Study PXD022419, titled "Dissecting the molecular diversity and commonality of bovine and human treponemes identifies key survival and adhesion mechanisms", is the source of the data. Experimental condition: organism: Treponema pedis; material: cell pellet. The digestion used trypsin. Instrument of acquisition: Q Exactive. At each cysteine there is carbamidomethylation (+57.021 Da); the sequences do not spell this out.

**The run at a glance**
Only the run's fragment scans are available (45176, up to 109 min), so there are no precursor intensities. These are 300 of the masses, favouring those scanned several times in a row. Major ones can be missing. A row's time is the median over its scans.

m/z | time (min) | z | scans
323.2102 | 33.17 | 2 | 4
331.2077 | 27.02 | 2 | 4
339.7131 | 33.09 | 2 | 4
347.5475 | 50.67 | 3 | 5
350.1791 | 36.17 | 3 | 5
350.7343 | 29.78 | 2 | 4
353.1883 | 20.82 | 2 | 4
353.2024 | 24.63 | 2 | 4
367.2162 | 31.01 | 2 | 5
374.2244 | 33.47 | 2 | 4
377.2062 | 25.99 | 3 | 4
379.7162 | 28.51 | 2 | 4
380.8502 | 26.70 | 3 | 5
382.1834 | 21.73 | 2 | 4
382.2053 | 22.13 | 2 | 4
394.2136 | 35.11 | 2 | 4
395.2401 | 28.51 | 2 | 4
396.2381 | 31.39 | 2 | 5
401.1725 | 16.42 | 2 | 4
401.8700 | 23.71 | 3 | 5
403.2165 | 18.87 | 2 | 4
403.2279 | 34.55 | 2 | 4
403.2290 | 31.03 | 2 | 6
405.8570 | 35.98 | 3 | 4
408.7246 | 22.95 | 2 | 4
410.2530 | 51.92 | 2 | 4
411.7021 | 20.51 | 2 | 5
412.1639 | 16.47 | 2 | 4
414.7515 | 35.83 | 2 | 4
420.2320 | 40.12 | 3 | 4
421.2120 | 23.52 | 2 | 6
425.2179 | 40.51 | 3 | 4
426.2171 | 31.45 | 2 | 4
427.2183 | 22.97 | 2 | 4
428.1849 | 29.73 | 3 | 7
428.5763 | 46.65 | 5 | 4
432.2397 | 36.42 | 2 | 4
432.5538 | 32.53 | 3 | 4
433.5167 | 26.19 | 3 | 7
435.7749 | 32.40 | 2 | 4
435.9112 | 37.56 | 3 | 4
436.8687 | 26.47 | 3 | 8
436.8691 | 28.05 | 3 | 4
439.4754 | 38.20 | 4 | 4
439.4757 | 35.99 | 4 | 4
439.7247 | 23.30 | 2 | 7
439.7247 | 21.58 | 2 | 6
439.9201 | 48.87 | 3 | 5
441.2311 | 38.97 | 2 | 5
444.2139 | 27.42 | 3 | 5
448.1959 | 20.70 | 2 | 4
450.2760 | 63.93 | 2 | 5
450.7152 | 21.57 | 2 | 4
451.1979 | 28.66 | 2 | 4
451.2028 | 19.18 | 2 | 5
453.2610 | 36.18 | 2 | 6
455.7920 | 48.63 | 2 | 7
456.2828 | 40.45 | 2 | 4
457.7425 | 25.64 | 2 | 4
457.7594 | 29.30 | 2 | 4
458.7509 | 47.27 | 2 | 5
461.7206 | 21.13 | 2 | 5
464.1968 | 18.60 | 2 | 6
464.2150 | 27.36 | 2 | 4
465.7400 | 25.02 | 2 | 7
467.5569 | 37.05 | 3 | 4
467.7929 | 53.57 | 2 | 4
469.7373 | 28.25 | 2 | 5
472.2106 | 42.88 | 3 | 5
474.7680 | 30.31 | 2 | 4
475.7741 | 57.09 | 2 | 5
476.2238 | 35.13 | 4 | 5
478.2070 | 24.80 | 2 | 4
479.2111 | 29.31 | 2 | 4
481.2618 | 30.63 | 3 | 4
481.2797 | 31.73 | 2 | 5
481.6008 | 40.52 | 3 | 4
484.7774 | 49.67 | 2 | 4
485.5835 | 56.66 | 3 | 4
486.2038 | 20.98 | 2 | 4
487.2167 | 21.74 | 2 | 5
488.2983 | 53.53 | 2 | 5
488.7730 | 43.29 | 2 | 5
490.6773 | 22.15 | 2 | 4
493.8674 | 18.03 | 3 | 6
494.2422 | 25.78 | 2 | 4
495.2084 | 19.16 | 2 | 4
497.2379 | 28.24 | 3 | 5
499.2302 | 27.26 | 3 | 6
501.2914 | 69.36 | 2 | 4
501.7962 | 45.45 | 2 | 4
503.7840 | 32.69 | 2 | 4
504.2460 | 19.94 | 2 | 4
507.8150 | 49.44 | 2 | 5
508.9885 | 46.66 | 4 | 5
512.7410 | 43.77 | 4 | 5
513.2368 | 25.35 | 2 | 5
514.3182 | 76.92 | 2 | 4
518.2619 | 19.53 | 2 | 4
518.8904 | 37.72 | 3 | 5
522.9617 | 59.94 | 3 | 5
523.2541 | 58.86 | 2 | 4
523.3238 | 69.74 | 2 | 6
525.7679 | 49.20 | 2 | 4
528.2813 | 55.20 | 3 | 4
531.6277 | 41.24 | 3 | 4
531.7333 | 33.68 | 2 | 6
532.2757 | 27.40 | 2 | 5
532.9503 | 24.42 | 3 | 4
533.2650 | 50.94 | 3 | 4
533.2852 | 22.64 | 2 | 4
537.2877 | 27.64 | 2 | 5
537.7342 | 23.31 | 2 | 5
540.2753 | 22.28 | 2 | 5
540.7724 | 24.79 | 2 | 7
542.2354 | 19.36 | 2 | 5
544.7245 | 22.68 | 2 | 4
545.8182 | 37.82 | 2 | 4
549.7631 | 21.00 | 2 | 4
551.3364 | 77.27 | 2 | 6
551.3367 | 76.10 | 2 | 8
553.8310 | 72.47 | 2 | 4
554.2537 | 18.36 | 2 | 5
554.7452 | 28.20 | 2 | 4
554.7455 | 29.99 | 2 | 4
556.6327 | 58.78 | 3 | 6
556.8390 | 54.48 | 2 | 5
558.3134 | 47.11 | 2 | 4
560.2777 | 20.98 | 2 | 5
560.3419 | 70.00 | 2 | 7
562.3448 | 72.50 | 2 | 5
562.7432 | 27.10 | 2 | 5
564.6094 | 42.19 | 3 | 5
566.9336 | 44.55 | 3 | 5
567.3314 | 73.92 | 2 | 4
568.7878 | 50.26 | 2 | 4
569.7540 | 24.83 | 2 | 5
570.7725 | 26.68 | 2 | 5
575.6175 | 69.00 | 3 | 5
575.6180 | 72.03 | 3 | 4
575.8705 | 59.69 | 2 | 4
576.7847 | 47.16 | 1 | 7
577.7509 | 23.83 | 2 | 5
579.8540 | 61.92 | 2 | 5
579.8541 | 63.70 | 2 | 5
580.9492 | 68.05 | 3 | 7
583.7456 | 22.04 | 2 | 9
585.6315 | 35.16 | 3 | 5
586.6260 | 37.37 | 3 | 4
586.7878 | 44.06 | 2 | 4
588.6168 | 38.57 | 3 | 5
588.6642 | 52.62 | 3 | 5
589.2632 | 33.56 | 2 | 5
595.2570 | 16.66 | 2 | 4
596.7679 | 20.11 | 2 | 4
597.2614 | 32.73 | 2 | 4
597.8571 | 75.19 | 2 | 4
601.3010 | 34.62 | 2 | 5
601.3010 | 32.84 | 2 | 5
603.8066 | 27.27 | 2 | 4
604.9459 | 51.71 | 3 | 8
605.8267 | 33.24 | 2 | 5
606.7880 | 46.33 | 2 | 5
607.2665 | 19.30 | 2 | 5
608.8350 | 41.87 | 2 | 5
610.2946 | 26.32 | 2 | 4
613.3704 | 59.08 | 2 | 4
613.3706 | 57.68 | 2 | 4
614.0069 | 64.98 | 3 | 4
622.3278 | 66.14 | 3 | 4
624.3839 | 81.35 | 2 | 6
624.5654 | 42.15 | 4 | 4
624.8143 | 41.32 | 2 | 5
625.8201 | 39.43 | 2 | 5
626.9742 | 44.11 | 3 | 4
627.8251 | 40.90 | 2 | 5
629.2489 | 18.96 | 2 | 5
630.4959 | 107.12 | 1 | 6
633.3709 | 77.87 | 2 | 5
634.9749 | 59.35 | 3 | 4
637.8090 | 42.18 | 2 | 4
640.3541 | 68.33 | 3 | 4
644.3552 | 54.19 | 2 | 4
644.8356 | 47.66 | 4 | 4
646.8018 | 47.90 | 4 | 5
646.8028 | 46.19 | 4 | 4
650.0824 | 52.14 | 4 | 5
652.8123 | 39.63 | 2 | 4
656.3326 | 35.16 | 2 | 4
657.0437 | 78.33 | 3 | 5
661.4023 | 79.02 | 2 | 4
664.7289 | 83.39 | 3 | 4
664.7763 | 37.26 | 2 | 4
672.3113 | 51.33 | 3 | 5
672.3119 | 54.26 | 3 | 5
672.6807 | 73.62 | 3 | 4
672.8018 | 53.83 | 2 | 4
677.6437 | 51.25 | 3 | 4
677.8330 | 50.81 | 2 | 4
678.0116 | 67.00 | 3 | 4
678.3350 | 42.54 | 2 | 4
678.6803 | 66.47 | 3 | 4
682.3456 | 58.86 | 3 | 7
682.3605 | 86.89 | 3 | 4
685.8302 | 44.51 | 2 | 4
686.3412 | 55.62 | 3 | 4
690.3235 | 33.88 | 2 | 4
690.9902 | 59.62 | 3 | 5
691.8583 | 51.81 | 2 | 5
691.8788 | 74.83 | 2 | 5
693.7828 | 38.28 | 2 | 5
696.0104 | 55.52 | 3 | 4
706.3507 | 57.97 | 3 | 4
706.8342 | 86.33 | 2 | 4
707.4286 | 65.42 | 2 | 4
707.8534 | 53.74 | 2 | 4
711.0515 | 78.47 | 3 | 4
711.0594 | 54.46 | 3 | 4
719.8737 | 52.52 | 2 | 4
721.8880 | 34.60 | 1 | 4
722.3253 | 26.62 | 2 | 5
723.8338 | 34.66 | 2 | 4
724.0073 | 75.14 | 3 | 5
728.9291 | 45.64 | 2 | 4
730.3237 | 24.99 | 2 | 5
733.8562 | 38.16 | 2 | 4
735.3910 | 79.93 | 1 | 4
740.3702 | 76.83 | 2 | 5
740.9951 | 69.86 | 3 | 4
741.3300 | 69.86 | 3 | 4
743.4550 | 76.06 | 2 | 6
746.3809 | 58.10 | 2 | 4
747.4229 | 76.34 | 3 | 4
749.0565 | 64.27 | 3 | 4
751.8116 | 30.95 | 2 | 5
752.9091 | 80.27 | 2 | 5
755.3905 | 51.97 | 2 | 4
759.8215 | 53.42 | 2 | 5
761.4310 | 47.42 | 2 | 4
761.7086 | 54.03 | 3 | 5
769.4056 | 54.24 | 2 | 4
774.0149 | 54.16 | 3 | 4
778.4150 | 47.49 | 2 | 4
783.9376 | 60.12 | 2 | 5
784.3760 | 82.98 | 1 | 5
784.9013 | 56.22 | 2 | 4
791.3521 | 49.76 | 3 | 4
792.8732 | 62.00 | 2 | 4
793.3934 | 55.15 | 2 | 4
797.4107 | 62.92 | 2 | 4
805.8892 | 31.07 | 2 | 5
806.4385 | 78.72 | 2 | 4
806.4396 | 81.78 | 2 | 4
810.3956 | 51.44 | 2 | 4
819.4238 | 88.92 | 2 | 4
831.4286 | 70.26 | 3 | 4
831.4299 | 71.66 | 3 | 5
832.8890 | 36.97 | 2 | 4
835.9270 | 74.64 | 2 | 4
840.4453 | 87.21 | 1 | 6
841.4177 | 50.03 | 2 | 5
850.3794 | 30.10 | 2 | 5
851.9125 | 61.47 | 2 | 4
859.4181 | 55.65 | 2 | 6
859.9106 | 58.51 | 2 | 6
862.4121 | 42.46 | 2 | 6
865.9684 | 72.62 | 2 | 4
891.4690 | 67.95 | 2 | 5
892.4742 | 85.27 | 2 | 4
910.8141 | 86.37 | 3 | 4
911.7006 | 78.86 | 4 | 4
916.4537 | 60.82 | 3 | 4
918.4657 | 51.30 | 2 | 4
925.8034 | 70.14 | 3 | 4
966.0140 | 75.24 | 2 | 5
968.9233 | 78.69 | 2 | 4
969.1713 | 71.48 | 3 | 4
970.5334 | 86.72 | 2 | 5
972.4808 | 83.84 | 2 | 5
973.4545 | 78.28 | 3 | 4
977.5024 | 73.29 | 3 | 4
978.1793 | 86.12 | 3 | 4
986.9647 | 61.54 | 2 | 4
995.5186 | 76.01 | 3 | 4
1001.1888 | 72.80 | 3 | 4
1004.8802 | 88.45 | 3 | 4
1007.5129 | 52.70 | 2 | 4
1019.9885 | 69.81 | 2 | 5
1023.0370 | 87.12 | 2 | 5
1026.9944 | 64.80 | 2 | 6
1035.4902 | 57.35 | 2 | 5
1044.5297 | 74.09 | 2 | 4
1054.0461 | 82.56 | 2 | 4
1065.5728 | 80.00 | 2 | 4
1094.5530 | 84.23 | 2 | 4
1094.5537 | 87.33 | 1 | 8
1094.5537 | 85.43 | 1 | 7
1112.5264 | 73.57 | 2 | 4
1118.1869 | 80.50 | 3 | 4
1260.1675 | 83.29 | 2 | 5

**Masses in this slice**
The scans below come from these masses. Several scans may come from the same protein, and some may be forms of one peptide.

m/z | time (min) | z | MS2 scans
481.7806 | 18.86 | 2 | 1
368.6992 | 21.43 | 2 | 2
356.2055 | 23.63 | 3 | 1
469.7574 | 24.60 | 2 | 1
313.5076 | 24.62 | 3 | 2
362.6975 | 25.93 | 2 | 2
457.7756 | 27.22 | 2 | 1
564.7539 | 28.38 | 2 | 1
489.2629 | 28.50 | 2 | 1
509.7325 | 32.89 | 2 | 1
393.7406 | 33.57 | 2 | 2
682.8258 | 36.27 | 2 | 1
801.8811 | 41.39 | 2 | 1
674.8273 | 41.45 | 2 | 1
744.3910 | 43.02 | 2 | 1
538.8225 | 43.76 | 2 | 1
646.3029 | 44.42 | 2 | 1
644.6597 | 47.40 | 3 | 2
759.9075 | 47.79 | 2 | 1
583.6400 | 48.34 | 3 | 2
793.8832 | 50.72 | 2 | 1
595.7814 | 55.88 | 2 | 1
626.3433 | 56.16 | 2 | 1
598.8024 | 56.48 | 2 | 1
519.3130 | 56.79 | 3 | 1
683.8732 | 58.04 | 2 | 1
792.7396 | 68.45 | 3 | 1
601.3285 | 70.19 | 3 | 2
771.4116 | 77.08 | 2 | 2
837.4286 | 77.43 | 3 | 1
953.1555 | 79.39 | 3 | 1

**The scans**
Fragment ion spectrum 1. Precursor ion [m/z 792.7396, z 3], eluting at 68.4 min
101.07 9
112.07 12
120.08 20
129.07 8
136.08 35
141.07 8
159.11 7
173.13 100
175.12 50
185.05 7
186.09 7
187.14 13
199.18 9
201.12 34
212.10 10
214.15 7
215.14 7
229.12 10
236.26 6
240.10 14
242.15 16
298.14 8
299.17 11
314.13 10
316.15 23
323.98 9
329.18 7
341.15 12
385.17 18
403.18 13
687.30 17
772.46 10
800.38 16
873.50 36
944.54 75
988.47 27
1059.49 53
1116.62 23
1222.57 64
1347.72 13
Rank 1: SLDSIQLLANVYASTIGCSHAR
Probability correct: 90%
From: RNA-binding protein KhpB (khpB, S6A2C2, Treponema pedis)
Annotated peaks:
101.07 9 imm Q
112.07 12 ?
120.08 20 ?
129.07 8 ?
136.08 35 imm Y
141.07 8 ?
159.11 7 ?
173.13 100 a2
175.12 50 y1
185.05 7 ?
186.09 7 int. AN
187.14 13 int. TI-CO
199.18 9 ?
201.12 34 b2
212.10 10 ?
214.15 7 int. IQ-CO
215.14 7 int. TI
229.12 10 int. LD
236.26 6 ?
240.10 14 ?
242.15 16 int. IQ
298.14 8 b3-H2O
299.17 11 int. LAN
314.13 10 ?
316.15 23 b3
323.98 9 ?
329.18 7 int. SIQ
341.15 12 ?
385.17 18 b4-H2O
403.18 13 b4
687.30 17 y6
772.46 10 ?
800.38 16 y7
873.50 36 ?
944.54 75 ?
988.47 27 y9
1059.49 53 y10
1116.62 23 ?
1222.57 64 y11
1347.72 13 ?

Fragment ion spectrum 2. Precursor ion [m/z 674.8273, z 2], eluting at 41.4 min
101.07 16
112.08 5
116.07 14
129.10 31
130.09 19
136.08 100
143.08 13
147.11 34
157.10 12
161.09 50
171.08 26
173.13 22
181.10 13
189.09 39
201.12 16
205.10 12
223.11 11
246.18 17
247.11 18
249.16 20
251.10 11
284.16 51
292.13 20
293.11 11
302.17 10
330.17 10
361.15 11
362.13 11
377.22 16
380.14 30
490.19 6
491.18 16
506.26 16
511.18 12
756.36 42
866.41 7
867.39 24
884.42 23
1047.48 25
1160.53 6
Rank 1: TSLYQSYEMVK
Probability correct: 99%
From: glutamate formimidoyltransferase (TPE_0827, S5ZYW3, Treponema pedis)
Annotated peaks:
101.07 16 imm Q
112.08 5 ?
116.07 14 ?
129.10 31 y1-H2O
130.09 19 y1-NH3
136.08 100 imm Y
143.08 13 ?
147.11 34 y1
157.10 12 ?
161.09 50 a2
171.08 26 b2-H2O
173.13 22 int. SL-CO
181.10 13 ?
189.09 39 b2
201.12 16 int. SL
205.10 12 ?
223.11 11 int. SY-CO
246.18 17 y2
247.11 18 ?
249.16 20 ?
251.10 11 int. SY
284.16 51 b3-H2O
292.13 20 int. YQ
293.11 11 int. YE
302.17 10 b3
330.17 10 ?
361.15 11 ?
362.13 11 int. SYE-H2O
377.22 16 y3
380.14 30 int. SYE
490.19 6 ?
491.18 16 ?
506.26 16 y4
511.18 12 int. SYEM
756.36 42 y6
866.41 7 y7-H2O
867.39 24 y7-NH3
884.42 23 y7
1047.48 25 y8
1160.53 6 ?

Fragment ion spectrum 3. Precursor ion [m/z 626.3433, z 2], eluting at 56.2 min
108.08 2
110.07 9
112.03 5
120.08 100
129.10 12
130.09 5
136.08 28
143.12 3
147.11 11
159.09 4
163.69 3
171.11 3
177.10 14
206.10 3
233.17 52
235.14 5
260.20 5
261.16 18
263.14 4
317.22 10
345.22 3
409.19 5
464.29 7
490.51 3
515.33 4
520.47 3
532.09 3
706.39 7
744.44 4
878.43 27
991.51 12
Rank 1: IFLGDGNAFGLK
Probability correct: 99%
From: Radical SAM protein (TPE_1763, S5ZNR2, Treponema pedis)
Annotated peaks:
108.08 2 ?
110.07 9 ?
112.03 5 ?
120.08 100 imm F
129.10 12 y1-H2O
130.09 5 y1-NH3
136.08 28 ?
143.12 3 int. LG-CO
147.11 11 y1
159.09 4 ?
163.69 3 ?
171.11 3 int. LG
177.10 14 ?
206.10 3 ?
233.17 52 a2
235.14 5 ?
260.20 5 y2
261.16 18 b2
263.14 4 ?
317.22 10 y3
345.22 3 ?
409.19 5 ?
464.29 7 y4
490.51 3 ?
515.33 4 ?
520.47 3 ?
532.09 3 ?
706.39 7 y7
744.44 4 ?
878.43 27 y9
991.51 12 ?

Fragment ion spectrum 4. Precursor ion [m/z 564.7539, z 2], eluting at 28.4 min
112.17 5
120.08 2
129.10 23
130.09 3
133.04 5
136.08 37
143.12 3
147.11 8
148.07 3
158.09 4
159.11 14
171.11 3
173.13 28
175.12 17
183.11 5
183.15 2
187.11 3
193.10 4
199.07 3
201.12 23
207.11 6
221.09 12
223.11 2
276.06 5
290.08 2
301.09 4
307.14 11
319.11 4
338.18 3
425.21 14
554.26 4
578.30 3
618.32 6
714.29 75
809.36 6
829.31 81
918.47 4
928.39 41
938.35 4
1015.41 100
Rank 1: ISVDCESYR
Probability correct: 99%
From: RNA-binding protein KhpB (khpB, S6A2C2, Treponema pedis)
Annotated peaks:
112.17 5 ?
120.08 2 ?
129.10 23 ?
130.09 3 ?
133.04 5 imm C(cam)
136.08 37 imm Y
143.12 3 ?
147.11 8 ?
148.07 3 ?
158.09 4 y1-NH3
159.11 14 int. SV-CO
171.11 3 ?
173.13 28 a2
175.12 17 y1
183.11 5 b2-H2O
183.15 2 ?
187.11 3 int. SV
193.10 4 ?
199.07 3 ?
201.12 23 b2
207.11 6 ?
221.09 12 ?
223.11 2 ?
276.06 5 int. DC
290.08 2 int. CE
301.09 4 ?
307.14 11 ?
319.11 4 ?
338.18 3 y2
425.21 14 y3
554.26 4 y4
578.30 3 ?
618.32 6 ?
714.29 75 y5
809.36 6 ?
829.31 81 y6
918.47 4 ?
928.39 41 y7
938.35 4 ?
1015.41 100 y8

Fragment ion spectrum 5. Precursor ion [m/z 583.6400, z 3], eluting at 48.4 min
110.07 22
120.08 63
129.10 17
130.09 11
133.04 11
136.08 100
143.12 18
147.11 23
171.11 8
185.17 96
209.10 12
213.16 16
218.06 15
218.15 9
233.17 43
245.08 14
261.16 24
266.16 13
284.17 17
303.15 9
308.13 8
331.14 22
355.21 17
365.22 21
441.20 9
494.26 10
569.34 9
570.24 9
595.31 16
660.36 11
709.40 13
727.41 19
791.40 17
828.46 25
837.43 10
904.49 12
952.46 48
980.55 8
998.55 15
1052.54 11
Rank 1: SGYCGILGLTGTTIAHK
Probability correct: 99%
From: Methyl-accepting chemotaxis protein (TPE_1794, S6A0N4, Treponema pedis)
Annotated peaks:
110.07 22 imm H
120.08 63 ?
129.10 17 y1-H2O
130.09 11 y1-NH3
133.04 11 imm C(cam)
136.08 100 imm Y
143.12 18 ?
147.11 23 y1
171.11 8 ?
185.17 96 ?
209.10 12 ?
213.16 16 ?
218.06 15 ?
218.15 9 ?
233.17 43 ?
245.08 14 ?
261.16 24 ?
266.16 13 y2-H2O
284.17 17 y2
303.15 9 ?
308.13 8 b3
331.14 22 int. CGI
355.21 17 y3
365.22 21 ?
441.20 9 ?
494.26 10 ?
569.34 9 y5
570.24 9 ?
595.31 16 ?
660.36 11 ?
709.40 13 y7-H2O
727.41 19 y7
791.40 17 ?
828.46 25 y8
837.43 10 ?
904.49 12 ?
952.46 48 ?
980.55 8 y10-H2O
998.55 15 y10
1052.54 11 ?

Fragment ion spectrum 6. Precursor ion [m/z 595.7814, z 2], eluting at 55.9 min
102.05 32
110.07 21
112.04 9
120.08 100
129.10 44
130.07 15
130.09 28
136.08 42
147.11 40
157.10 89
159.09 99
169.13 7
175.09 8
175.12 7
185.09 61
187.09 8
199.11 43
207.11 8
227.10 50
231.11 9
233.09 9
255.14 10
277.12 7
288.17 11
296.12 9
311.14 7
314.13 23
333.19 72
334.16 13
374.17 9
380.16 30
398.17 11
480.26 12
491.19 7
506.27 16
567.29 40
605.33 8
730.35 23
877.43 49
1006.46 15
Rank 1: SPEFYSFWK
Probability correct: 99%
From: Protein HflC (HMPREF9195_02292, A0AA87NSV3, Treponema medium)
Annotated peaks:
102.05 32 imm E
110.07 21 ?
112.04 9 ?
120.08 100 imm F
129.10 44 y1-H2O
130.07 15 ?
130.09 28 y1-NH3
136.08 42 imm Y
147.11 40 y1
157.10 89 a2
159.09 99 imm W
169.13 7 ?
175.09 8 ?
175.12 7 ?
185.09 61 b2
187.09 8 ?
199.11 43 int. PE-CO
207.11 8 ?
227.10 50 int. PE
231.11 9 ?
233.09 9 ?
255.14 10 ?
277.12 7 int. EF
288.17 11 ?
296.12 9 b3-H2O
311.14 7 int. FY
314.13 23 b3
333.19 72 y2
334.16 13 int. FW
374.17 9 int. PEF
380.16 30 int. FYS-H2O
398.17 11 int. FYS
480.26 12 y3
491.19 7 ?
506.27 16 ?
567.29 40 y4
605.33 8 ?
730.35 23 y5
877.43 49 y6
1006.46 15 y7

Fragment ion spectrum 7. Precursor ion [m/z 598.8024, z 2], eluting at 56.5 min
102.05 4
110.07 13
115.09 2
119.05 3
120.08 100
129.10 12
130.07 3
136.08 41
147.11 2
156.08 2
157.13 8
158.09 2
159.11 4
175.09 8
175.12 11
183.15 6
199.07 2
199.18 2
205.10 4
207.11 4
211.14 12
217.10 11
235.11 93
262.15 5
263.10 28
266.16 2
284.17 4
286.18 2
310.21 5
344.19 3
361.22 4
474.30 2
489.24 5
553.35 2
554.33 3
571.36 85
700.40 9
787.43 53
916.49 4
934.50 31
Rank 1: DFFSEPLVSR
Probability correct: 99%
From: Methyl-accepting chemotaxis protein (TPE_1794, S6A0N4, Treponema pedis)
Annotated peaks:
102.05 4 imm E
110.07 13 ?
115.09 2 ?
119.05 3 ?
120.08 100 imm F
129.10 12 ?
130.07 3 ?
136.08 41 ?
147.11 2 ?
156.08 2 ?
157.13 8 ?
158.09 2 y1-NH3
159.11 4 ?
175.09 8 ?
175.12 11 y1
183.15 6 int. PL-CO
199.07 2 ?
199.18 2 ?
205.10 4 ?
207.11 4 ?
211.14 12 int. PL
217.10 11 ?
235.11 93 a2
262.15 5 y2
263.10 28 b2
266.16 2 ?
284.17 4 ?
286.18 2 y5++
310.21 5 int. PLV
344.19 3 y3-NH3
361.22 4 y3
474.30 2 y4
489.24 5 ?
553.35 2 y5-H2O
554.33 3 y5-NH3
571.36 85 y5
700.40 9 y6
787.43 53 y7
916.49 4 y8-H2O
934.50 31 y8

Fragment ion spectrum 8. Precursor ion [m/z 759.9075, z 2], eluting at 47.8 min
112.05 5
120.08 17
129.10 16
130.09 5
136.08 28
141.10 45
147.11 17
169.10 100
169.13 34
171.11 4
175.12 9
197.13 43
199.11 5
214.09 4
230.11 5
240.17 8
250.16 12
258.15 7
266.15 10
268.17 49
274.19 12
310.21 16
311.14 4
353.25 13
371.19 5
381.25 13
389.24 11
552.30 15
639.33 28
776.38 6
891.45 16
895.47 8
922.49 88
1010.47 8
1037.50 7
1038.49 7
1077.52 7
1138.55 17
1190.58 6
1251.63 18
Rank 1: APVLTDPSVSYLEK
Probability correct: 99%
From: Methyl-accepting chemotaxis protein (TPE_1794, S6A0N4, Treponema pedis)
Annotated peaks:
112.05 5 ?
120.08 17 ?
129.10 16 y1-H2O
130.09 5 y1-NH3
136.08 28 imm Y
141.10 45 a2
147.11 17 y1
169.10 100 b2
169.13 34 int. PV-CO
171.11 4 ?
175.12 9 ?
197.13 43 int. PV
199.11 5 ?
214.09 4 ?
230.11 5 ?
240.17 8 a3
250.16 12 b3-H2O
258.15 7 y2-H2O
266.15 10 ?
268.17 49 b3
274.19 12 ?
310.21 16 int. PVL
311.14 4 ?
353.25 13 a4
371.19 5 int. PSVS
381.25 13 b4
389.24 11 y3
552.30 15 y4
639.33 28 y5
776.38 6 ?
891.45 16 ?
895.47 8 ?
922.49 88 y8
1010.47 8 ?
1037.50 7 y9
1038.49 7 ?
1077.52 7 ?
1138.55 17 y10
1190.58 6 ?
1251.63 18 y11

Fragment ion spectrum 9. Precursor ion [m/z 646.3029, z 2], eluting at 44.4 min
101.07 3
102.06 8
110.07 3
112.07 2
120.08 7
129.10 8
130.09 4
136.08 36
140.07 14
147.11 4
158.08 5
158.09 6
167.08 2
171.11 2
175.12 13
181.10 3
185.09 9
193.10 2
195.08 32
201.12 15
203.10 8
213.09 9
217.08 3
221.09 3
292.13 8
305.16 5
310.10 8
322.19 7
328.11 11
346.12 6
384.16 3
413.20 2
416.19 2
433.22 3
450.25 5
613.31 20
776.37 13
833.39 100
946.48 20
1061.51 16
Rank 1: ETDIGYYQFR
Probability correct: 99%
From: Methyl-accepting chemotaxis protein (TPE_1794, S6A0N4, Treponema pedis)
Annotated peaks:
101.07 3 imm Q
102.06 8 a1
110.07 3 ?
112.07 2 ?
120.08 7 imm F
129.10 8 ?
130.09 4 ?
136.08 36 imm Y
140.07 14 ?
147.11 4 ?
158.08 5 ?
158.09 6 y1-NH3
167.08 2 ?
171.11 2 int. IG
175.12 13 y1
181.10 3 ?
185.09 9 ?
193.10 2 int. GY-CO
195.08 32 ?
201.12 15 ?
203.10 8 a2
213.09 9 b2-H2O
217.08 3 int. TD
221.09 3 int. GY
292.13 8 int. YQ
305.16 5 y2-NH3
310.10 8 ?
322.19 7 y2
328.11 11 b3-H2O
346.12 6 b3
384.16 3 int. GYY
413.20 2 ?
416.19 2 ?
433.22 3 y3-NH3
450.25 5 y3
613.31 20 y4
776.37 13 y5
833.39 100 y6
946.48 20 y7
1061.51 16 y8

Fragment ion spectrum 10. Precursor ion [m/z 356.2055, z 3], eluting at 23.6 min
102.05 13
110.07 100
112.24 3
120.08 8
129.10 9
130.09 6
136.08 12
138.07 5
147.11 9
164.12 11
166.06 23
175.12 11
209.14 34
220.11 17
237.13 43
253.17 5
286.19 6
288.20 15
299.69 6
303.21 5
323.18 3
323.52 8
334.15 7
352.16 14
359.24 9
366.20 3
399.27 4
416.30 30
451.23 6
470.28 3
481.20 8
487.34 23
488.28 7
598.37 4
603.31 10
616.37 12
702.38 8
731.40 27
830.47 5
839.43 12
Rank 1: VHVDEALRK
Probability correct: 99%
From: RNA-binding protein KhpB (khpB, S6A2C2, Treponema pedis)
Annotated peaks:
102.05 13 imm E
110.07 100 imm H
112.24 3 ?
120.08 8 ?
129.10 9 y1-H2O
130.09 6 y1-NH3
136.08 12 ?
138.07 5 ?
147.11 9 y1
164.12 11 ?
166.06 23 ?
175.12 11 ?
209.14 34 a2
220.11 17 ?
237.13 43 b2
253.17 5 ?
286.19 6 y2-NH3
288.20 15 ?
299.69 6 y5-H2O++
303.21 5 y2
323.18 3 y8+++
323.52 8 ?
334.15 7 ?
352.16 14 int. HVD
359.24 9 ?
366.20 3 y6++
399.27 4 y3-NH3
416.30 30 y3
451.23 6 b4
470.28 3 int. EALR
481.20 8 int. HVDE
487.34 23 y4
488.28 7 ?
598.37 4 y5-H2O
603.31 10 ?
616.37 12 y5
702.38 8 ?
731.40 27 y6
830.47 5 y7
839.43 12 ?

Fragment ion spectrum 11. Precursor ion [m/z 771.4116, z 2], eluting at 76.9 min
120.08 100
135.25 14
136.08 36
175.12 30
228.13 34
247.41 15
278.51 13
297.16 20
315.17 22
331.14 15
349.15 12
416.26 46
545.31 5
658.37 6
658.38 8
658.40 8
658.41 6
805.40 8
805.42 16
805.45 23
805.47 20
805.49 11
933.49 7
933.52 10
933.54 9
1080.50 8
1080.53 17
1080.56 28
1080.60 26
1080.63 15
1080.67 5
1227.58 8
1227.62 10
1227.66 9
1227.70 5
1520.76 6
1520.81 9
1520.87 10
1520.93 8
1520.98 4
Rank 1: INSFFQFLEGIAR
Probability correct: 99%
From: Methyl-accepting chemotaxis protein (TPE_1794, S6A0N4, Treponema pedis)
Annotated peaks:
120.08 100 imm F
135.25 14 ?
136.08 36 ?
175.12 30 y1
228.13 34 b2
247.41 15 ?
278.51 13 ?
297.16 20 b3-H2O
315.17 22 b3
331.14 15 int. NSF-H2O
349.15 12 int. NSF
416.26 46 y4
545.31 5 y5
658.37 6 ?
658.38 8 y6
658.40 8 ?
658.41 6 ?
805.40 8 ?
805.42 16 ?
805.45 23 y7
805.47 20 ?
805.49 11 ?
933.49 7 ?
933.52 10 y8
933.54 9 ?
1080.50 8 ?
1080.53 17 ?
1080.56 28 ?
1080.60 26 y9
1080.63 15 ?
1080.67 5 ?
1227.58 8 ?
1227.62 10 ?
1227.66 9 y10
1227.70 5 ?
1520.76 6 ?
1520.81 9 ?
1520.87 10 ?
1520.93 8 ?
1520.98 4 ?

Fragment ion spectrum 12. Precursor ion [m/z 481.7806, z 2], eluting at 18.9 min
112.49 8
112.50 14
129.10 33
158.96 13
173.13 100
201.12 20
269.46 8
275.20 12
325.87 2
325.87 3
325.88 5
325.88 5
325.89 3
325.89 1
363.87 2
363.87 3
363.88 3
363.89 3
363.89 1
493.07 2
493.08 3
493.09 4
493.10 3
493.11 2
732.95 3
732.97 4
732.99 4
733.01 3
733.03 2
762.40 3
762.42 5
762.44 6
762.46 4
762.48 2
Rank 1: no reliable match

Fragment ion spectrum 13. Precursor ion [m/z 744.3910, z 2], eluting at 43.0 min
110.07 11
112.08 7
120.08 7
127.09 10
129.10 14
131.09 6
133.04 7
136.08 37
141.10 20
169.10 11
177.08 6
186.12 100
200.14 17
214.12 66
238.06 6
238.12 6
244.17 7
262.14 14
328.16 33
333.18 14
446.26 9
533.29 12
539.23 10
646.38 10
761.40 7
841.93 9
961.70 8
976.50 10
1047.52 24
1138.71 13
Rank 1: NVNLATNDLSIADK
Probability correct: 99%
From: glutamate formimidoyltransferase (TPE_0827, S5ZYW3, Treponema pedis)
Annotated peaks:
110.07 11 ?
112.08 7 ?
120.08 7 ?
127.09 10 ?
129.10 14 y1-H2O
131.09 6 ?
133.04 7 ?
136.08 37 ?
141.10 20 ?
169.10 11 ?
177.08 6 ?
186.12 100 a2
200.14 17 ?
214.12 66 b2
238.06 6 ?
238.12 6 ?
244.17 7 ?
262.14 14 y2
328.16 33 b3
333.18 14 y3
446.26 9 y4
533.29 12 y5
539.23 10 ?
646.38 10 y6
761.40 7 y7
841.93 9 ?
961.70 8 ?
976.50 10 y9
1047.52 24 y10
1138.71 13 ?

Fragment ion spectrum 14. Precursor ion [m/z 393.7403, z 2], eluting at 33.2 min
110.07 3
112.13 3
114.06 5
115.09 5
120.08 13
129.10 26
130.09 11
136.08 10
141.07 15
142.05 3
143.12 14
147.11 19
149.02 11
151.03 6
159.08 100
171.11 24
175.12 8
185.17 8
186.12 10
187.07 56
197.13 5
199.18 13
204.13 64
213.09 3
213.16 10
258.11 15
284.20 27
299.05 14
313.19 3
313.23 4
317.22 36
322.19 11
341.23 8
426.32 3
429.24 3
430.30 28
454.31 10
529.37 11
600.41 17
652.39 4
Rank 1: DAAVLIGK
Probability correct: 98%
From: RNA-binding protein KhpB (khpB, S6A2C2, Treponema pedis)
Annotated peaks:
110.07 3 ?
112.13 3 ?
114.06 5 ?
115.09 5 ?
120.08 13 ?
129.10 26 y1-H2O
130.09 11 y1-NH3
136.08 10 ?
141.07 15 ?
142.05 3 ?
143.12 14 int. AV-CO
147.11 19 y1
149.02 11 ?
151.03 6 ?
159.08 100 a2
171.11 24 int. AV
175.12 8 ?
185.17 8 int. VL-CO
186.12 10 y2-H2O
187.07 56 b2
197.13 5 ?
199.18 13 ?
204.13 64 y2
213.09 3 ?
213.16 10 int. VL
258.11 15 b3
284.20 27 int. AVL
299.05 14 ?
313.19 3 ?
313.23 4 ?
317.22 36 y3
322.19 11 ?
341.23 8 ?
426.32 3 ?
429.24 3 ?
430.30 28 y4
454.31 10 ?
529.37 11 y5
600.41 17 y6
652.39 4 ?

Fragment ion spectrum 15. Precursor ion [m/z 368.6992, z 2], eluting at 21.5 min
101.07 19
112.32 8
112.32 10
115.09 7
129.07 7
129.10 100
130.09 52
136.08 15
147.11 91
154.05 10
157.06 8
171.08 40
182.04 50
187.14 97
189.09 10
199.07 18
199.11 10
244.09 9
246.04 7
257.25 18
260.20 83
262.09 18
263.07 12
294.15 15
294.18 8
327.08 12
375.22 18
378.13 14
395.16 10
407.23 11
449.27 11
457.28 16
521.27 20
Rank 1: no reliable match

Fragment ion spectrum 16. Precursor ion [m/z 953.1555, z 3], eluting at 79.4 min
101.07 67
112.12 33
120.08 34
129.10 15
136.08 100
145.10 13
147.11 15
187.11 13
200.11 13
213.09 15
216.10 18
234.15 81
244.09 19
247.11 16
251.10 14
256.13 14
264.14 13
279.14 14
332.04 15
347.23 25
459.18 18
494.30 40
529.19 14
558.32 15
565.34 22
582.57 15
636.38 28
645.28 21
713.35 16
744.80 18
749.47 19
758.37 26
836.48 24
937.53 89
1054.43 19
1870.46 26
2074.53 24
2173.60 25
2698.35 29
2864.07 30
Rank 1: VSSQENILETAQYNETLTSIAAFLSK
Probability correct: 90%
From: Methyl-accepting chemotaxis protein (TPE_1794, S6A0N4, Treponema pedis)
Annotated peaks:
101.07 67 imm Q
112.12 33 ?
120.08 34 imm F
129.10 15 y1-H2O
136.08 100 imm Y
145.10 13 ?
147.11 15 y1
187.11 13 b2
200.11 13 int. AQ
213.09 15 ?
216.10 18 int. SQ
234.15 81 y2
244.09 19 int. EN
247.11 16 ?
251.10 14 ?
256.13 14 b3-H2O
264.14 13 ?
279.14 14 ?
332.04 15 ?
347.23 25 y3
459.18 18 int. SQEN
494.30 40 y4
529.19 14 ?
558.32 15 ?
565.34 22 y5
582.57 15 ?
636.38 28 y6
645.28 21 b6
713.35 16 ?
744.80 18 ?
749.47 19 y7
758.37 26 b7
836.48 24 y8
937.53 89 y9
1054.43 19 ?
1870.46 26 ?
2074.53 24 ?
2173.60 25 ?
2698.35 29 ?
2864.07 30 ?

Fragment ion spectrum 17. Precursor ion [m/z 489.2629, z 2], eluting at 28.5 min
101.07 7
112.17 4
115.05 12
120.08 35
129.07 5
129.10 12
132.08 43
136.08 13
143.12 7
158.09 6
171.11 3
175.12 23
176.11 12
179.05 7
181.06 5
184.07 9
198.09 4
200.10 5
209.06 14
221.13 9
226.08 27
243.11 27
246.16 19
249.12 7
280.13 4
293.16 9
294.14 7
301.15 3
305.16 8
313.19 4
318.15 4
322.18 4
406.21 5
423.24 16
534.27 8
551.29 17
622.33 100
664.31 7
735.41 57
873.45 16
Rank 1: NQIAQTFR
Probability correct: 99%
From: Protein HflC (HMPREF9195_02292, A0AA87NSV3, Treponema medium)
Annotated peaks:
101.07 7 imm Q
112.17 4 ?
115.05 12 ?
120.08 35 imm F
129.07 5 ?
129.10 12 ?
132.08 43 ?
136.08 13 ?
143.12 7 ?
158.09 6 y1-NH3
171.11 3 ?
175.12 23 y1
176.11 12 ?
179.05 7 ?
181.06 5 ?
184.07 9 ?
198.09 4 ?
200.10 5 int. AQ
209.06 14 ?
221.13 9 int. TF-CO
226.08 27 b2-NH3
243.11 27 b2
246.16 19 ?
249.12 7 int. TF
280.13 4 ?
293.16 9 ?
294.14 7 ?
301.15 3 int. AQT
305.16 8 y2-NH3
313.19 4 int. QIA
318.15 4 ?
322.18 4 y2
406.21 5 y3-NH3
423.24 16 y3
534.27 8 y4-NH3
551.29 17 y4
622.33 100 y5
664.31 7 ?
735.41 57 y6
873.45 16 ?

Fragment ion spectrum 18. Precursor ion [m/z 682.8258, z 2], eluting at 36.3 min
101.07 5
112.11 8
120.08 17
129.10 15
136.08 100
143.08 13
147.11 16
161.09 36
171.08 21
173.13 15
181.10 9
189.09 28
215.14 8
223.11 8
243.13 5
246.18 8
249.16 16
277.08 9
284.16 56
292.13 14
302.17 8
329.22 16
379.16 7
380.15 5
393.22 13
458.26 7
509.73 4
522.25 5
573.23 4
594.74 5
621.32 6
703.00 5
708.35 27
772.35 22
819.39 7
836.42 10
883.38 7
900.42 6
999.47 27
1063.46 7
Against scan 2, the neutral mass is about 16.00 Da heavier. The peaks in common include that scan's b2, b3, y1 and y2. Shifted by that mass: that scan's y3 to 393.22, y4 to 522.25, y6 to 772.35, y7 to 900.42, y8 to 1063.46.
Rank 1: TSLYQSYEM(ox)VK
Probability correct: 99%
From: glutamate formimidoyltransferase (TPE_0827, S5ZYW3, Treponema pedis)
Annotated peaks:
101.07 5 imm Q
112.11 8 ?
120.08 17 ?
129.10 15 y1-H2O
136.08 100 imm Y
143.08 13 ?
147.11 16 y1
161.09 36 a2
171.08 21 b2-H2O
173.13 15 ?
181.10 9 ?
189.09 28 b2
215.14 8 ?
223.11 8 ?
243.13 5 ?
246.18 8 y2
249.16 16 ?
277.08 9 int. EM(ox)
284.16 56 b3-H2O
292.13 14 int. YQ
302.17 8 b3
329.22 16 y3-CH4SO
379.16 7 int. YQS
380.15 5 int. SYE
393.22 13 y3
458.26 7 y4-CH4SO
509.73 4 ?
522.25 5 y4
573.23 4 ?
594.74 5 ?
621.32 6 y5-CH4SO
703.00 5 ?
708.35 27 y6-CH4SO
772.35 22 y6
819.39 7 ?
836.42 10 y7-CH4SO
883.38 7 y7-NH3
900.42 6 y7
999.47 27 y8-CH4SO
1063.46 7 y8

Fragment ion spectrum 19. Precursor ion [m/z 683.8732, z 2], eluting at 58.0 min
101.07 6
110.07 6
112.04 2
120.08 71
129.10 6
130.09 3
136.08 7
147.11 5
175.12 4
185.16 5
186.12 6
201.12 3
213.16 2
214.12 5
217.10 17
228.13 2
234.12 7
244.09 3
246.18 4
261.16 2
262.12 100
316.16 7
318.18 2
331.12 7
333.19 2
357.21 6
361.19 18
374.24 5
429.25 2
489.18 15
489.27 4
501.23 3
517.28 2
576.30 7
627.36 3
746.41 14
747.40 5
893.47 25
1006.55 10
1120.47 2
Rank 1: FNVIFGLSDQVK
Probability correct: 99%
From: Methyl-accepting chemotaxis protein (TPE_1794, S6A0N4, Treponema pedis)
Annotated peaks:
101.07 6 imm Q
110.07 6 ?
112.04 2 ?
120.08 71 imm F
129.10 6 y1-H2O
130.09 3 y1-NH3
136.08 7 ?
147.11 5 y1
175.12 4 ?
185.16 5 int. VI-CO
186.12 6 int. NV-CO
201.12 3 int. LS
213.16 2 int. VI
214.12 5 int. NV
217.10 17 ?
228.13 2 int. QV
234.12 7 a2
244.09 3 int. DQ
246.18 4 y2
261.16 2 int. IF
262.12 100 b2
316.16 7 ?
318.18 2 int. IFG
331.12 7 int. SDQ
333.19 2 a3
357.21 6 y3-NH3
361.19 18 b3
374.24 5 y3
429.25 2 ?
489.18 15 ?
489.27 4 y4
501.23 3 ?
517.28 2 ?
576.30 7 y5
627.36 3 ?
746.41 14 y7
747.40 5 ?
893.47 25 y8
1006.55 10 y9
1120.47 2 ?

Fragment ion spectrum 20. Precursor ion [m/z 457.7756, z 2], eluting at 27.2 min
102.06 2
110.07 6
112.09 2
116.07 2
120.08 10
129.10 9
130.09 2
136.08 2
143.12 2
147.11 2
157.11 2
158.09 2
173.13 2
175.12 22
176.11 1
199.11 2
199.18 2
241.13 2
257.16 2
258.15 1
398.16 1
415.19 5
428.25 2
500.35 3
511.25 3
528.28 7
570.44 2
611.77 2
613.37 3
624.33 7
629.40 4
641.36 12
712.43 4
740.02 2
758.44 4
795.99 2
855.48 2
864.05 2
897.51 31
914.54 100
Rank 1: REELLVR
Probability correct: 99%
From: RNA-binding protein KhpB (khpB, S6A2C2, Treponema pedis)
Annotated peaks:
102.06 2 imm E
110.07 6 ?
112.09 2 imm R-NH3
116.07 2 ?
120.08 10 ?
129.10 9 ?
130.09 2 ?
136.08 2 ?
143.12 2 ?
147.11 2 ?
157.11 2 y1-H2O
158.09 2 y1-NH3
173.13 2 ?
175.12 22 y1
176.11 1 ?
199.11 2 ?
199.18 2 ?
241.13 2 ?
257.16 2 y2-NH3
258.15 1 ?
398.16 1 b3-NH3
415.19 5 b3
428.25 2 ?
500.35 3 y4
511.25 3 b4-NH3
528.28 7 b4
570.44 2 ?
611.77 2 ?
613.37 3 a5
624.33 7 b5-NH3
629.40 4 y5
641.36 12 b5
712.43 4 ?
740.02 2 ?
758.44 4 y6
795.99 2 ?
855.48 2 ?
864.05 2 ?
897.51 31 ?
914.54 100 parent

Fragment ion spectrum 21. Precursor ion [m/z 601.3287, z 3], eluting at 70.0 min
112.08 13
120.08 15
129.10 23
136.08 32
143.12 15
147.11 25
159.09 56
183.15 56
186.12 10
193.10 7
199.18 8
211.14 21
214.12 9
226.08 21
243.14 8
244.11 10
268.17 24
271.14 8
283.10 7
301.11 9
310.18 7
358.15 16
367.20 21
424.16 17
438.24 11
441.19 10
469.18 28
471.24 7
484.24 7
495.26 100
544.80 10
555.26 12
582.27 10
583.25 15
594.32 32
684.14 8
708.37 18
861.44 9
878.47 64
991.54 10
Rank 1: no reliable match

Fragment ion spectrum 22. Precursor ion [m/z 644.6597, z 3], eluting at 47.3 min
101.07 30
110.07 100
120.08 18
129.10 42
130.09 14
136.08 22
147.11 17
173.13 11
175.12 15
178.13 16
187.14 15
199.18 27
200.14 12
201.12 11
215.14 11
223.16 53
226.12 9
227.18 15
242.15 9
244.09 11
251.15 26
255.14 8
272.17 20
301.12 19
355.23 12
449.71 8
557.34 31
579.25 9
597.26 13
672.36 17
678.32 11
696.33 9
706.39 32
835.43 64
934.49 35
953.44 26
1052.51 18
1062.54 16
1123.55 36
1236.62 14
Rank 1: HISDGSVIAVSDRDWFK
Probability correct: 90%
From: Methyl-accepting chemotaxis protein (TPE_1794, S6A0N4, Treponema pedis)
Annotated peaks:
101.07 30 ?
110.07 100 imm H
120.08 18 imm F
129.10 42 y1-H2O
130.09 14 y1-NH3
136.08 22 ?
147.11 17 y1
173.13 11 int. IS-CO
175.12 15 ?
178.13 16 ?
187.14 15 ?
199.18 27 ?
200.14 12 ?
201.12 11 int. IS
215.14 11 ?
223.16 53 a2
226.12 9 ?
227.18 15 ?
242.15 9 ?
244.09 11 ?
251.15 26 b2
255.14 8 ?
272.17 20 ?
301.12 19 ?
355.23 12 ?
449.71 8 ?
557.34 31 ?
579.25 9 b6-H2O
597.26 13 b6
672.36 17 ?
678.32 11 b7-H2O
696.33 9 b7
706.39 32 ?
835.43 64 ?
934.49 35 ?
953.44 26 y7
1052.51 18 y8
1062.54 16 ?
1123.55 36 y9
1236.62 14 y10

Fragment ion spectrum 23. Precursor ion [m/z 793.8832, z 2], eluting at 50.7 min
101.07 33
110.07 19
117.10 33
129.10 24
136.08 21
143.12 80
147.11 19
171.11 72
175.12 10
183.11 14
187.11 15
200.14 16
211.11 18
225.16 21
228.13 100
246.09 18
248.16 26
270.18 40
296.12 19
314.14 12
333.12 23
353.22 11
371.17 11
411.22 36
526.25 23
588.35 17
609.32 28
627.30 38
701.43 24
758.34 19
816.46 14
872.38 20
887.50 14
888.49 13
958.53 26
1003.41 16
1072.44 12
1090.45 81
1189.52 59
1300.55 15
Rank 1: GIVQVSMNMTDYTK
Probability correct: 99%
From: glutamate formimidoyltransferase (TPE_0827, S5ZYW3, Treponema pedis)
Annotated peaks:
101.07 33 imm Q
110.07 19 ?
117.10 33 ?
129.10 24 y1-H2O
136.08 21 imm Y
143.12 80 a2
147.11 19 y1
171.11 72 b2
175.12 10 ?
183.11 14 ?
187.11 15 int. VS
200.14 16 int. VQ-CO
211.11 18 ?
225.16 21 ?
228.13 100 int. VQ
246.09 18 int. MN
248.16 26 y2
270.18 40 b3
296.12 19 ?
314.14 12 ?
333.12 23 int. SMN
353.22 11 ?
371.17 11 ?
411.22 36 y3
526.25 23 y4
588.35 17 ?
609.32 28 ?
627.30 38 y5
701.43 24 ?
758.34 19 y6
816.46 14 ?
872.38 20 y7
887.50 14 ?
888.49 13 ?
958.53 26 ?
1003.41 16 y8
1072.44 12 y9-H2O
1090.45 81 y9
1189.52 59 y10
1300.55 15 y11-NH3
Probably mixed in: VMIHQPWGGVQGQAADITIQAR (3+), giving 175.12 is y1, 588.35 is y5, 609.32 is b5, 701.43 is y6, 816.46 is y7, 887.50 is y8, 958.53 is y9

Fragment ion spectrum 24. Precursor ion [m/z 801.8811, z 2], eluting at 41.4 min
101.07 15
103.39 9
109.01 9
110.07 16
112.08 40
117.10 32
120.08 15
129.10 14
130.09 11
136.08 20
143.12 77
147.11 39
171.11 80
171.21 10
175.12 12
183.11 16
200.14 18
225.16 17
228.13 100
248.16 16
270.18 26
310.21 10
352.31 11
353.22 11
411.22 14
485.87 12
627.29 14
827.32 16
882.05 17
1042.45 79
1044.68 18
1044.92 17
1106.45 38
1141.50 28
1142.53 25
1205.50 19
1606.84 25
Compared with scan 23, this peptide measures about 16.00 Da heavier. Recurring here: that scan's b2, b3, y1, y2, y3 and y5. Moved by the same mass: scan 23's y9 to 1106.45, y10 to 1205.50.
Rank 1: GIVQVSM(ox)NMTDYTK
Probability correct: 60%
Also possible: GIVQVSMNM(ox)TDYTK - 35%
From: glutamate formimidoyltransferase (TPE_0827, S5ZYW3, Treponema pedis)
Annotated peaks (first sequence):
101.07 15 imm Q
103.39 9 ?
109.01 9 ?
110.07 16 ?
112.08 40 ?
117.10 32 ?
120.08 15 ?
129.10 14 y1-H2O
130.09 11 y1-NH3
136.08 20 imm Y
143.12 77 a2
147.11 39 y1
171.11 80 b2
171.21 10 ?
175.12 12 ?
183.11 16 ?
200.14 18 ?
225.16 17 ?
228.13 100 ?
248.16 16 y2
270.18 26 b3
310.21 10 ?
352.31 11 ?
353.22 11 ?
411.22 14 y3
485.87 12 ?
627.29 14 y5
827.32 16 ?
882.05 17 ?
1042.45 79 y9-CH4SO
1044.68 18 ?
1044.92 17 ?
1106.45 38 y9
1141.50 28 ?
1142.53 25 ?
1205.50 19 y10
1606.84 25 ?

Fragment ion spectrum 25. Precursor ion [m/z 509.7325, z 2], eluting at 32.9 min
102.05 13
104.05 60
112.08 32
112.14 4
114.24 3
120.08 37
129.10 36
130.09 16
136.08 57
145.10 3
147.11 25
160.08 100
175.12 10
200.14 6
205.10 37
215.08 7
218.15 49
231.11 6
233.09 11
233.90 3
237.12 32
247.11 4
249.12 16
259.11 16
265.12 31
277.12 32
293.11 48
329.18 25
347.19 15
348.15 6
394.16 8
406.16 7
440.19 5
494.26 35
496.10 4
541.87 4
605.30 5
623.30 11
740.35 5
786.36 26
Rank 1: MTYEFEAK
Probability correct: 99%
From: RNA-binding protein KhpB (khpB, S6A2C2, Treponema pedis)
Annotated peaks:
102.05 13 imm E
104.05 60 imm M
112.08 32 ?
112.14 4 ?
114.24 3 ?
120.08 37 imm F
129.10 36 y1-H2O
130.09 16 y1-NH3
136.08 57 imm Y
145.10 3 ?
147.11 25 y1
160.08 100 ?
175.12 10 ?
200.14 6 y2-H2O
205.10 37 a2
215.08 7 b2-H2O
218.15 49 y2
231.11 6 ?
233.09 11 b2
233.90 3 ?
237.12 32 int. TY-CO
247.11 4 int. TY-H2O
249.12 16 int. EF-CO
259.11 16 int. EF-H2O
265.12 31 int. TY
277.12 32 int. EF
293.11 48 int. YE
329.18 25 y3-H2O
347.19 15 y3
348.15 6 int. FEA
394.16 8 int. TYE
406.16 7 int. EFE
440.19 5 ?
494.26 35 y4
496.10 4 ?
541.87 4 ?
605.30 5 y5-H2O
623.30 11 y5
740.35 5 ?
786.36 26 y6

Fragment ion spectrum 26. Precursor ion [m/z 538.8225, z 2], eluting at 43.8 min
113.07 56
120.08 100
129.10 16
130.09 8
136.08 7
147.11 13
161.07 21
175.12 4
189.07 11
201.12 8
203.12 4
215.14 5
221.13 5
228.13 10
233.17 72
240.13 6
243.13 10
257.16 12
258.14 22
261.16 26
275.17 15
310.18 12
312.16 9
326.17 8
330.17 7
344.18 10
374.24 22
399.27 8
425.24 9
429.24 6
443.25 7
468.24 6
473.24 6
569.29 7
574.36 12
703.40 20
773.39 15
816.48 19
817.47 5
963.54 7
Rank 1: IFIETVVQK
Probability correct: 99%
From: RNA-binding protein KhpB (khpB, S6A2C2, Treponema pedis)
Annotated peaks:
113.07 56 ?
120.08 100 imm F
129.10 16 y1-H2O
130.09 8 y1-NH3
136.08 7 ?
147.11 13 y1
161.07 21 ?
175.12 4 ?
189.07 11 ?
201.12 8 int. TV
203.12 4 ?
215.14 5 int. IE-CO
221.13 5 ?
228.13 10 int. VQ
233.17 72 a2
240.13 6 ?
243.13 10 int. IE
257.16 12 y2-H2O
258.14 22 y2-NH3
261.16 26 b2
275.17 15 y2
310.18 12 ?
312.16 9 int. ETV-H2O
326.17 8 int. IET-H2O
330.17 7 int. ETV
344.18 10 int. IET
374.24 22 b3
399.27 8 ?
425.24 9 ?
429.24 6 int. ETVV
443.25 7 int. IETV
468.24 6 ?
473.24 6 ?
569.29 7 ?
574.36 12 y5
703.40 20 b6
773.39 15 ?
816.48 19 y7
817.47 5 ?
963.54 7 y8

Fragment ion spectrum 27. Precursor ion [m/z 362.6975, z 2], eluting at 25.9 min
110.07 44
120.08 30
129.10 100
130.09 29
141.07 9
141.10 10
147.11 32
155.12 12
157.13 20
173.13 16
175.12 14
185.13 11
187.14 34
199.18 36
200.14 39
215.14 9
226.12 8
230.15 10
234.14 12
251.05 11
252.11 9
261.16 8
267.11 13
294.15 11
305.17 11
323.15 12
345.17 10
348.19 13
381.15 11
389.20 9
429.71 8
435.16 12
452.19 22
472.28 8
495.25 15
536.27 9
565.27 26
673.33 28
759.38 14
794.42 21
Rank 1: HGGANIR
Probability correct: 50%
From: Citrate synthase (SAMN04487775_106192, A0A1I3LCA2, Treponema bryantii), if the peptide is right
Annotated peaks:
110.07 44 imm H
120.08 30 ?
129.10 100 ?
130.09 29 ?
141.07 9 ?
141.10 10 ?
147.11 32 ?
155.12 12 ?
157.13 20 ?
173.13 16 ?
175.12 14 y1
185.13 11 ?
187.14 34 ?
199.18 36 ?
200.14 39 ?
215.14 9 ?
226.12 8 ?
230.15 10 ?
234.14 12 ?
251.05 11 ?
252.11 9 b3
261.16 8 ?
267.11 13 ?
294.15 11 ?
305.17 11 ?
323.15 12 b4
345.17 10 ?
348.19 13 ?
381.15 11 ?
389.20 9 ?
429.71 8 ?
435.16 12 ?
452.19 22 ?
472.28 8 ?
495.25 15 ?
536.27 9 ?
565.27 26 ?
673.33 28 ?
759.38 14 ?
794.42 21 ?

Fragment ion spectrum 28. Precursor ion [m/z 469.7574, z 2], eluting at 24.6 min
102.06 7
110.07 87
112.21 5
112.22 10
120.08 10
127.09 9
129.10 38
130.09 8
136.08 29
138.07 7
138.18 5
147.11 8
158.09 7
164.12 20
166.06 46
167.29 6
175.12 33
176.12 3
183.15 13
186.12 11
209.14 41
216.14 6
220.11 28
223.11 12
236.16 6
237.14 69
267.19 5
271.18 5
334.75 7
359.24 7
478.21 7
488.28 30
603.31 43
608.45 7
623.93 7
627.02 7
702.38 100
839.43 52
Relative to scan 10, this peptide measures about 128.09 Da lighter. The peaks in common include scan 10's b2. Moved by the same mass: that scan's y2 to 175.12 (y1 here), y4 to 359.24 (y3 here), y5 to 488.28 (y4 here), y7 to 702.38 (y6 here).
Rank 1: VHVDEALR
Probability correct: 99%
From: RNA-binding protein KhpB (khpB, S6A2C2, Treponema pedis)
Annotated peaks:
102.06 7 imm E
110.07 87 imm H
112.21 5 ?
112.22 10 ?
120.08 10 ?
127.09 9 ?
129.10 38 ?
130.09 8 ?
136.08 29 ?
138.07 7 ?
138.18 5 ?
147.11 8 ?
158.09 7 y1-NH3
164.12 20 ?
166.06 46 ?
167.29 6 ?
175.12 33 y1
176.12 3 y1 13C
183.15 13 ?
186.12 11 ?
209.14 41 a2
216.14 6 ?
220.11 28 ?
223.11 12 ?
236.16 6 ?
237.14 69 b2
267.19 5 ?
271.18 5 y2-NH3
334.75 7 ?
359.24 7 y3
478.21 7 ?
488.28 30 y4
603.31 43 ?
608.45 7 ?
623.93 7 ?
627.02 7 ?
702.38 100 y6
839.43 52 y7

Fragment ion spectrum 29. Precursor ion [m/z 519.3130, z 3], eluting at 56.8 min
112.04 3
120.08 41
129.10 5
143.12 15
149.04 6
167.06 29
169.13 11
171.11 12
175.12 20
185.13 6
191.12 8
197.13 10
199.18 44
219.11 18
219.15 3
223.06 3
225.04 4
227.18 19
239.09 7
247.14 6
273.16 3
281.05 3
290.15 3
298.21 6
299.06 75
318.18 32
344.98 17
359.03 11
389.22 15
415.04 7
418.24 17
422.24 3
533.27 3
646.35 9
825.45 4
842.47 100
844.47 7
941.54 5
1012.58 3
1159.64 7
Rank 1: IIAVFAVPVLDKDR
Probability correct: 99%
From: Methyl-accepting chemotaxis protein (TPE_1794, S6A0N4, Treponema pedis)
Annotated peaks:
112.04 3 ?
120.08 41 imm F
129.10 5 ?
143.12 15 int. AV-CO
149.04 6 ?
167.06 29 ?
169.13 11 int. VP-CO
171.11 12 int. AV
175.12 20 y1
185.13 6 int. IA
191.12 8 int. FA-CO
197.13 10 int. VP
199.18 44 a2
219.11 18 int. FA
219.15 3 int. VF-CO
223.06 3 ?
225.04 4 ?
227.18 19 b2
239.09 7 ?
247.14 6 int. VF
273.16 3 ?
281.05 3 ?
290.15 3 y2
298.21 6 b3
299.06 75 ?
318.18 32 int. AVF
344.98 17 ?
359.03 11 ?
389.22 15 int. AVFA
415.04 7 ?
418.24 17 y3
422.24 3 ?
533.27 3 y4
646.35 9 y5
825.45 4 y7-NH3
842.47 100 y7
844.47 7 ?
941.54 5 y8
1012.58 3 y9
1159.64 7 y10

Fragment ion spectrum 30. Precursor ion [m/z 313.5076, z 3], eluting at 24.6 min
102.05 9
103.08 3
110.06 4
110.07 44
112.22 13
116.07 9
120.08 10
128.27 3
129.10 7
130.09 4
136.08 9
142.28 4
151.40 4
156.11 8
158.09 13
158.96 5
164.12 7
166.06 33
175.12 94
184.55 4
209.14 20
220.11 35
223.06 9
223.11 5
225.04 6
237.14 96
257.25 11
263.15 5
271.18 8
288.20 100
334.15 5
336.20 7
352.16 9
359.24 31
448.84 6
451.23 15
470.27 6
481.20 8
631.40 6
Same neutral mass as scan 28, in a different charge state and at about the same time. Recurring here: that scan's b2, y1 and y3.
Rank 1: VHVDEALR
Probability correct: 99%
From: RNA-binding protein KhpB (khpB, S6A2C2, Treponema pedis)
Annotated peaks:
102.05 9 ?
103.08 3 ?
110.06 4 ?
110.07 44 imm H
112.22 13 ?
116.07 9 ?
120.08 10 ?
128.27 3 ?
129.10 7 ?
130.09 4 ?
136.08 9 ?
142.28 4 ?
151.40 4 ?
156.11 8 ?
158.09 13 y1-NH3
158.96 5 ?
164.12 7 ?
166.06 33 ?
175.12 94 y1
184.55 4 ?
209.14 20 a2
220.11 35 ?
223.06 9 ?
223.11 5 ?
225.04 6 ?
237.14 96 b2
257.25 11 ?
263.15 5 ?
271.18 8 y2-NH3
288.20 100 y2
334.15 5 ?
336.20 7 b3
352.16 9 int. HVD
359.24 31 y3
448.84 6 ?
451.23 15 b4
470.27 6 y4-H2O
481.20 8 int. HVDE
631.40 6 ?

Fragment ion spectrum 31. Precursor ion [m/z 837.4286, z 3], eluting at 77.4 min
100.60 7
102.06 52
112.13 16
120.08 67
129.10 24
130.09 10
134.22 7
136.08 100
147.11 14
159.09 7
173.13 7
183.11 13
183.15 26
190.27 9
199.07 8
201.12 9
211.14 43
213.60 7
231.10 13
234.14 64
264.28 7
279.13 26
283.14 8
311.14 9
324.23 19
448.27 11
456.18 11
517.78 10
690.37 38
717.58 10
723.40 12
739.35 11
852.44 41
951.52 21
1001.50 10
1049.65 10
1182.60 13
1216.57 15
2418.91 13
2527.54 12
Rank 1: LPLIGNDEVTELSEYFNQTISK
Probability correct: 90%
From: Methyl-accepting chemotaxis protein (TPE_1794, S6A0N4, Treponema pedis)
Annotated peaks:
100.60 7 ?
102.06 52 imm E
112.13 16 ?
120.08 67 imm F
129.10 24 y1-H2O
130.09 10 y1-NH3
134.22 7 ?
136.08 100 imm Y
147.11 14 y1
159.09 7 ?
173.13 7 int. VT-CO
183.11 13 int. VT-H2O
183.15 26 a2
190.27 9 ?
199.07 8 ?
201.12 9 int. VT
211.14 43 b2
213.60 7 ?
231.10 13 int. TE
234.14 64 y2
264.28 7 ?
279.13 26 ?
283.14 8 int. YF-CO
311.14 9 int. YF
324.23 19 b3
448.27 11 y4
456.18 11 ?
517.78 10 ?
690.37 38 y6
717.58 10 ?
723.40 12 b7
739.35 11 ?
852.44 41 b8
951.52 21 b9
1001.50 10 ?
1049.65 10 ?
1182.60 13 ?
1216.57 15 y10
2418.91 13 ?
2527.54 12 ?

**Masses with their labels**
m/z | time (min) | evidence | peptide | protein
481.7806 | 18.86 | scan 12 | not assigned | -
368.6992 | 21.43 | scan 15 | not assigned | -
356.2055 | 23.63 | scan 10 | VHVDEALRK | khpB
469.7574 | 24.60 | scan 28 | VHVDEALR | khpB
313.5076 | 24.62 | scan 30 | VHVDEALR | khpB
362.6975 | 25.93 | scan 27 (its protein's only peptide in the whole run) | HGGANIR (only a guess) | Citrate synthase (A0A1I3LCA2), if the peptide is right (rests on one peptide)
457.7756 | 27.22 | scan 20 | REELLVR | khpB
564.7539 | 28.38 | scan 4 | ISVDCESYR | khpB
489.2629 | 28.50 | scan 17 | NQIAQTFR | Protein HflC (A0AA87NSV3)
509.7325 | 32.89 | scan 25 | MTYEFEAK | khpB
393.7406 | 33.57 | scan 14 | DAAVLIGK | khpB
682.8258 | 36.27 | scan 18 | TSLYQSYEM(ox)VK | glutamate formimidoyltransferase (S5ZYW3)
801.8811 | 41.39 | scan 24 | GIVQVSM(ox)NMTDYTK (site uncertain) | glutamate formimidoyltransferase (S5ZYW3)
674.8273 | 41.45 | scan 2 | TSLYQSYEMVK | glutamate formimidoyltransferase (S5ZYW3)
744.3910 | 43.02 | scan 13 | NVNLATNDLSIADK | glutamate formimidoyltransferase (S5ZYW3)
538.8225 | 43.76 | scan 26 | IFIETVVQK | khpB
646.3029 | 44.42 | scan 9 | ETDIGYYQFR | Methyl-accepting chemotaxis protein (S6A0N4)
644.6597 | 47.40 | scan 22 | HISDGSVIAVSDRDWFK | Methyl-accepting chemotaxis protein (S6A0N4)
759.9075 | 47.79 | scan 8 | APVLTDPSVSYLEK | Methyl-accepting chemotaxis protein (S6A0N4)
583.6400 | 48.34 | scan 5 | SGYCGILGLTGTTIAHK | Methyl-accepting chemotaxis protein (S6A0N4)
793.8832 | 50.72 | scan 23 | GIVQVSMNMTDYTK | glutamate formimidoyltransferase (S5ZYW3)
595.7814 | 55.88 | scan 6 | SPEFYSFWK | Protein HflC (A0AA87NSV3)
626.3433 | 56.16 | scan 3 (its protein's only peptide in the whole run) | IFLGDGNAFGLK | Radical SAM protein (S5ZNR2) (rests on one peptide)
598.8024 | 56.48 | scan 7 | DFFSEPLVSR | Methyl-accepting chemotaxis protein (S6A0N4)
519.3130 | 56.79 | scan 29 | IIAVFAVPVLDKDR | Methyl-accepting chemotaxis protein (S6A0N4)
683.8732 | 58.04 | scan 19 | FNVIFGLSDQVK | Methyl-accepting chemotaxis protein (S6A0N4)
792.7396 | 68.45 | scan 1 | SLDSIQLLANVYASTIGCSHAR | khpB
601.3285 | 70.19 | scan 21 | not assigned | -
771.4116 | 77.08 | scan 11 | INSFFQFLEGIAR | Methyl-accepting chemotaxis protein (S6A0N4)
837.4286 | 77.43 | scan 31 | LPLIGNDEVTELSEYFNQTISK | Methyl-accepting chemotaxis protein (S6A0N4)
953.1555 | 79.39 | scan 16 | VSSQENILETAQYNETLTSIAAFLSK | Methyl-accepting chemotaxis protein (S6A0N4)

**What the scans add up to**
- Scans 1, 4, 10, 14, 20, 25, 26, 28 and 30: 8 peptides of RNA-binding protein KhpB (khpB, S6A2C2, Treponema pedis). These scans cover residues 1-8, 50-58, 92-100, 125-132, 136-166 and 169-175 of its 234 residues.
- Scans 2, 13, 18, 23 and 24: 3 peptides of glutamate formimidoyltransferase (TPE_0827, S5ZYW3, Treponema pedis). These scans cover residues 186-199 and 225-249 of its 298 residues.
- Scans 5, 7, 8, 9, 11, 16, 19, 22, 29 and 31: 10 peptides of Methyl-accepting chemotaxis protein (TPE_1794, S6A0N4, Treponema pedis). These scans cover residues 85-111, 138-154, 161-170, 176-189, 216-232, 237-262, 268-277, 362-383 and 605-616 of its 722 residues.
- Scans 6 and 17: 2 peptides of Protein HflC (HMPREF9195_02292, A0AA87NSV3, Treponema medium). These scans cover residues 237-244 and 295-303 of its 332 residues.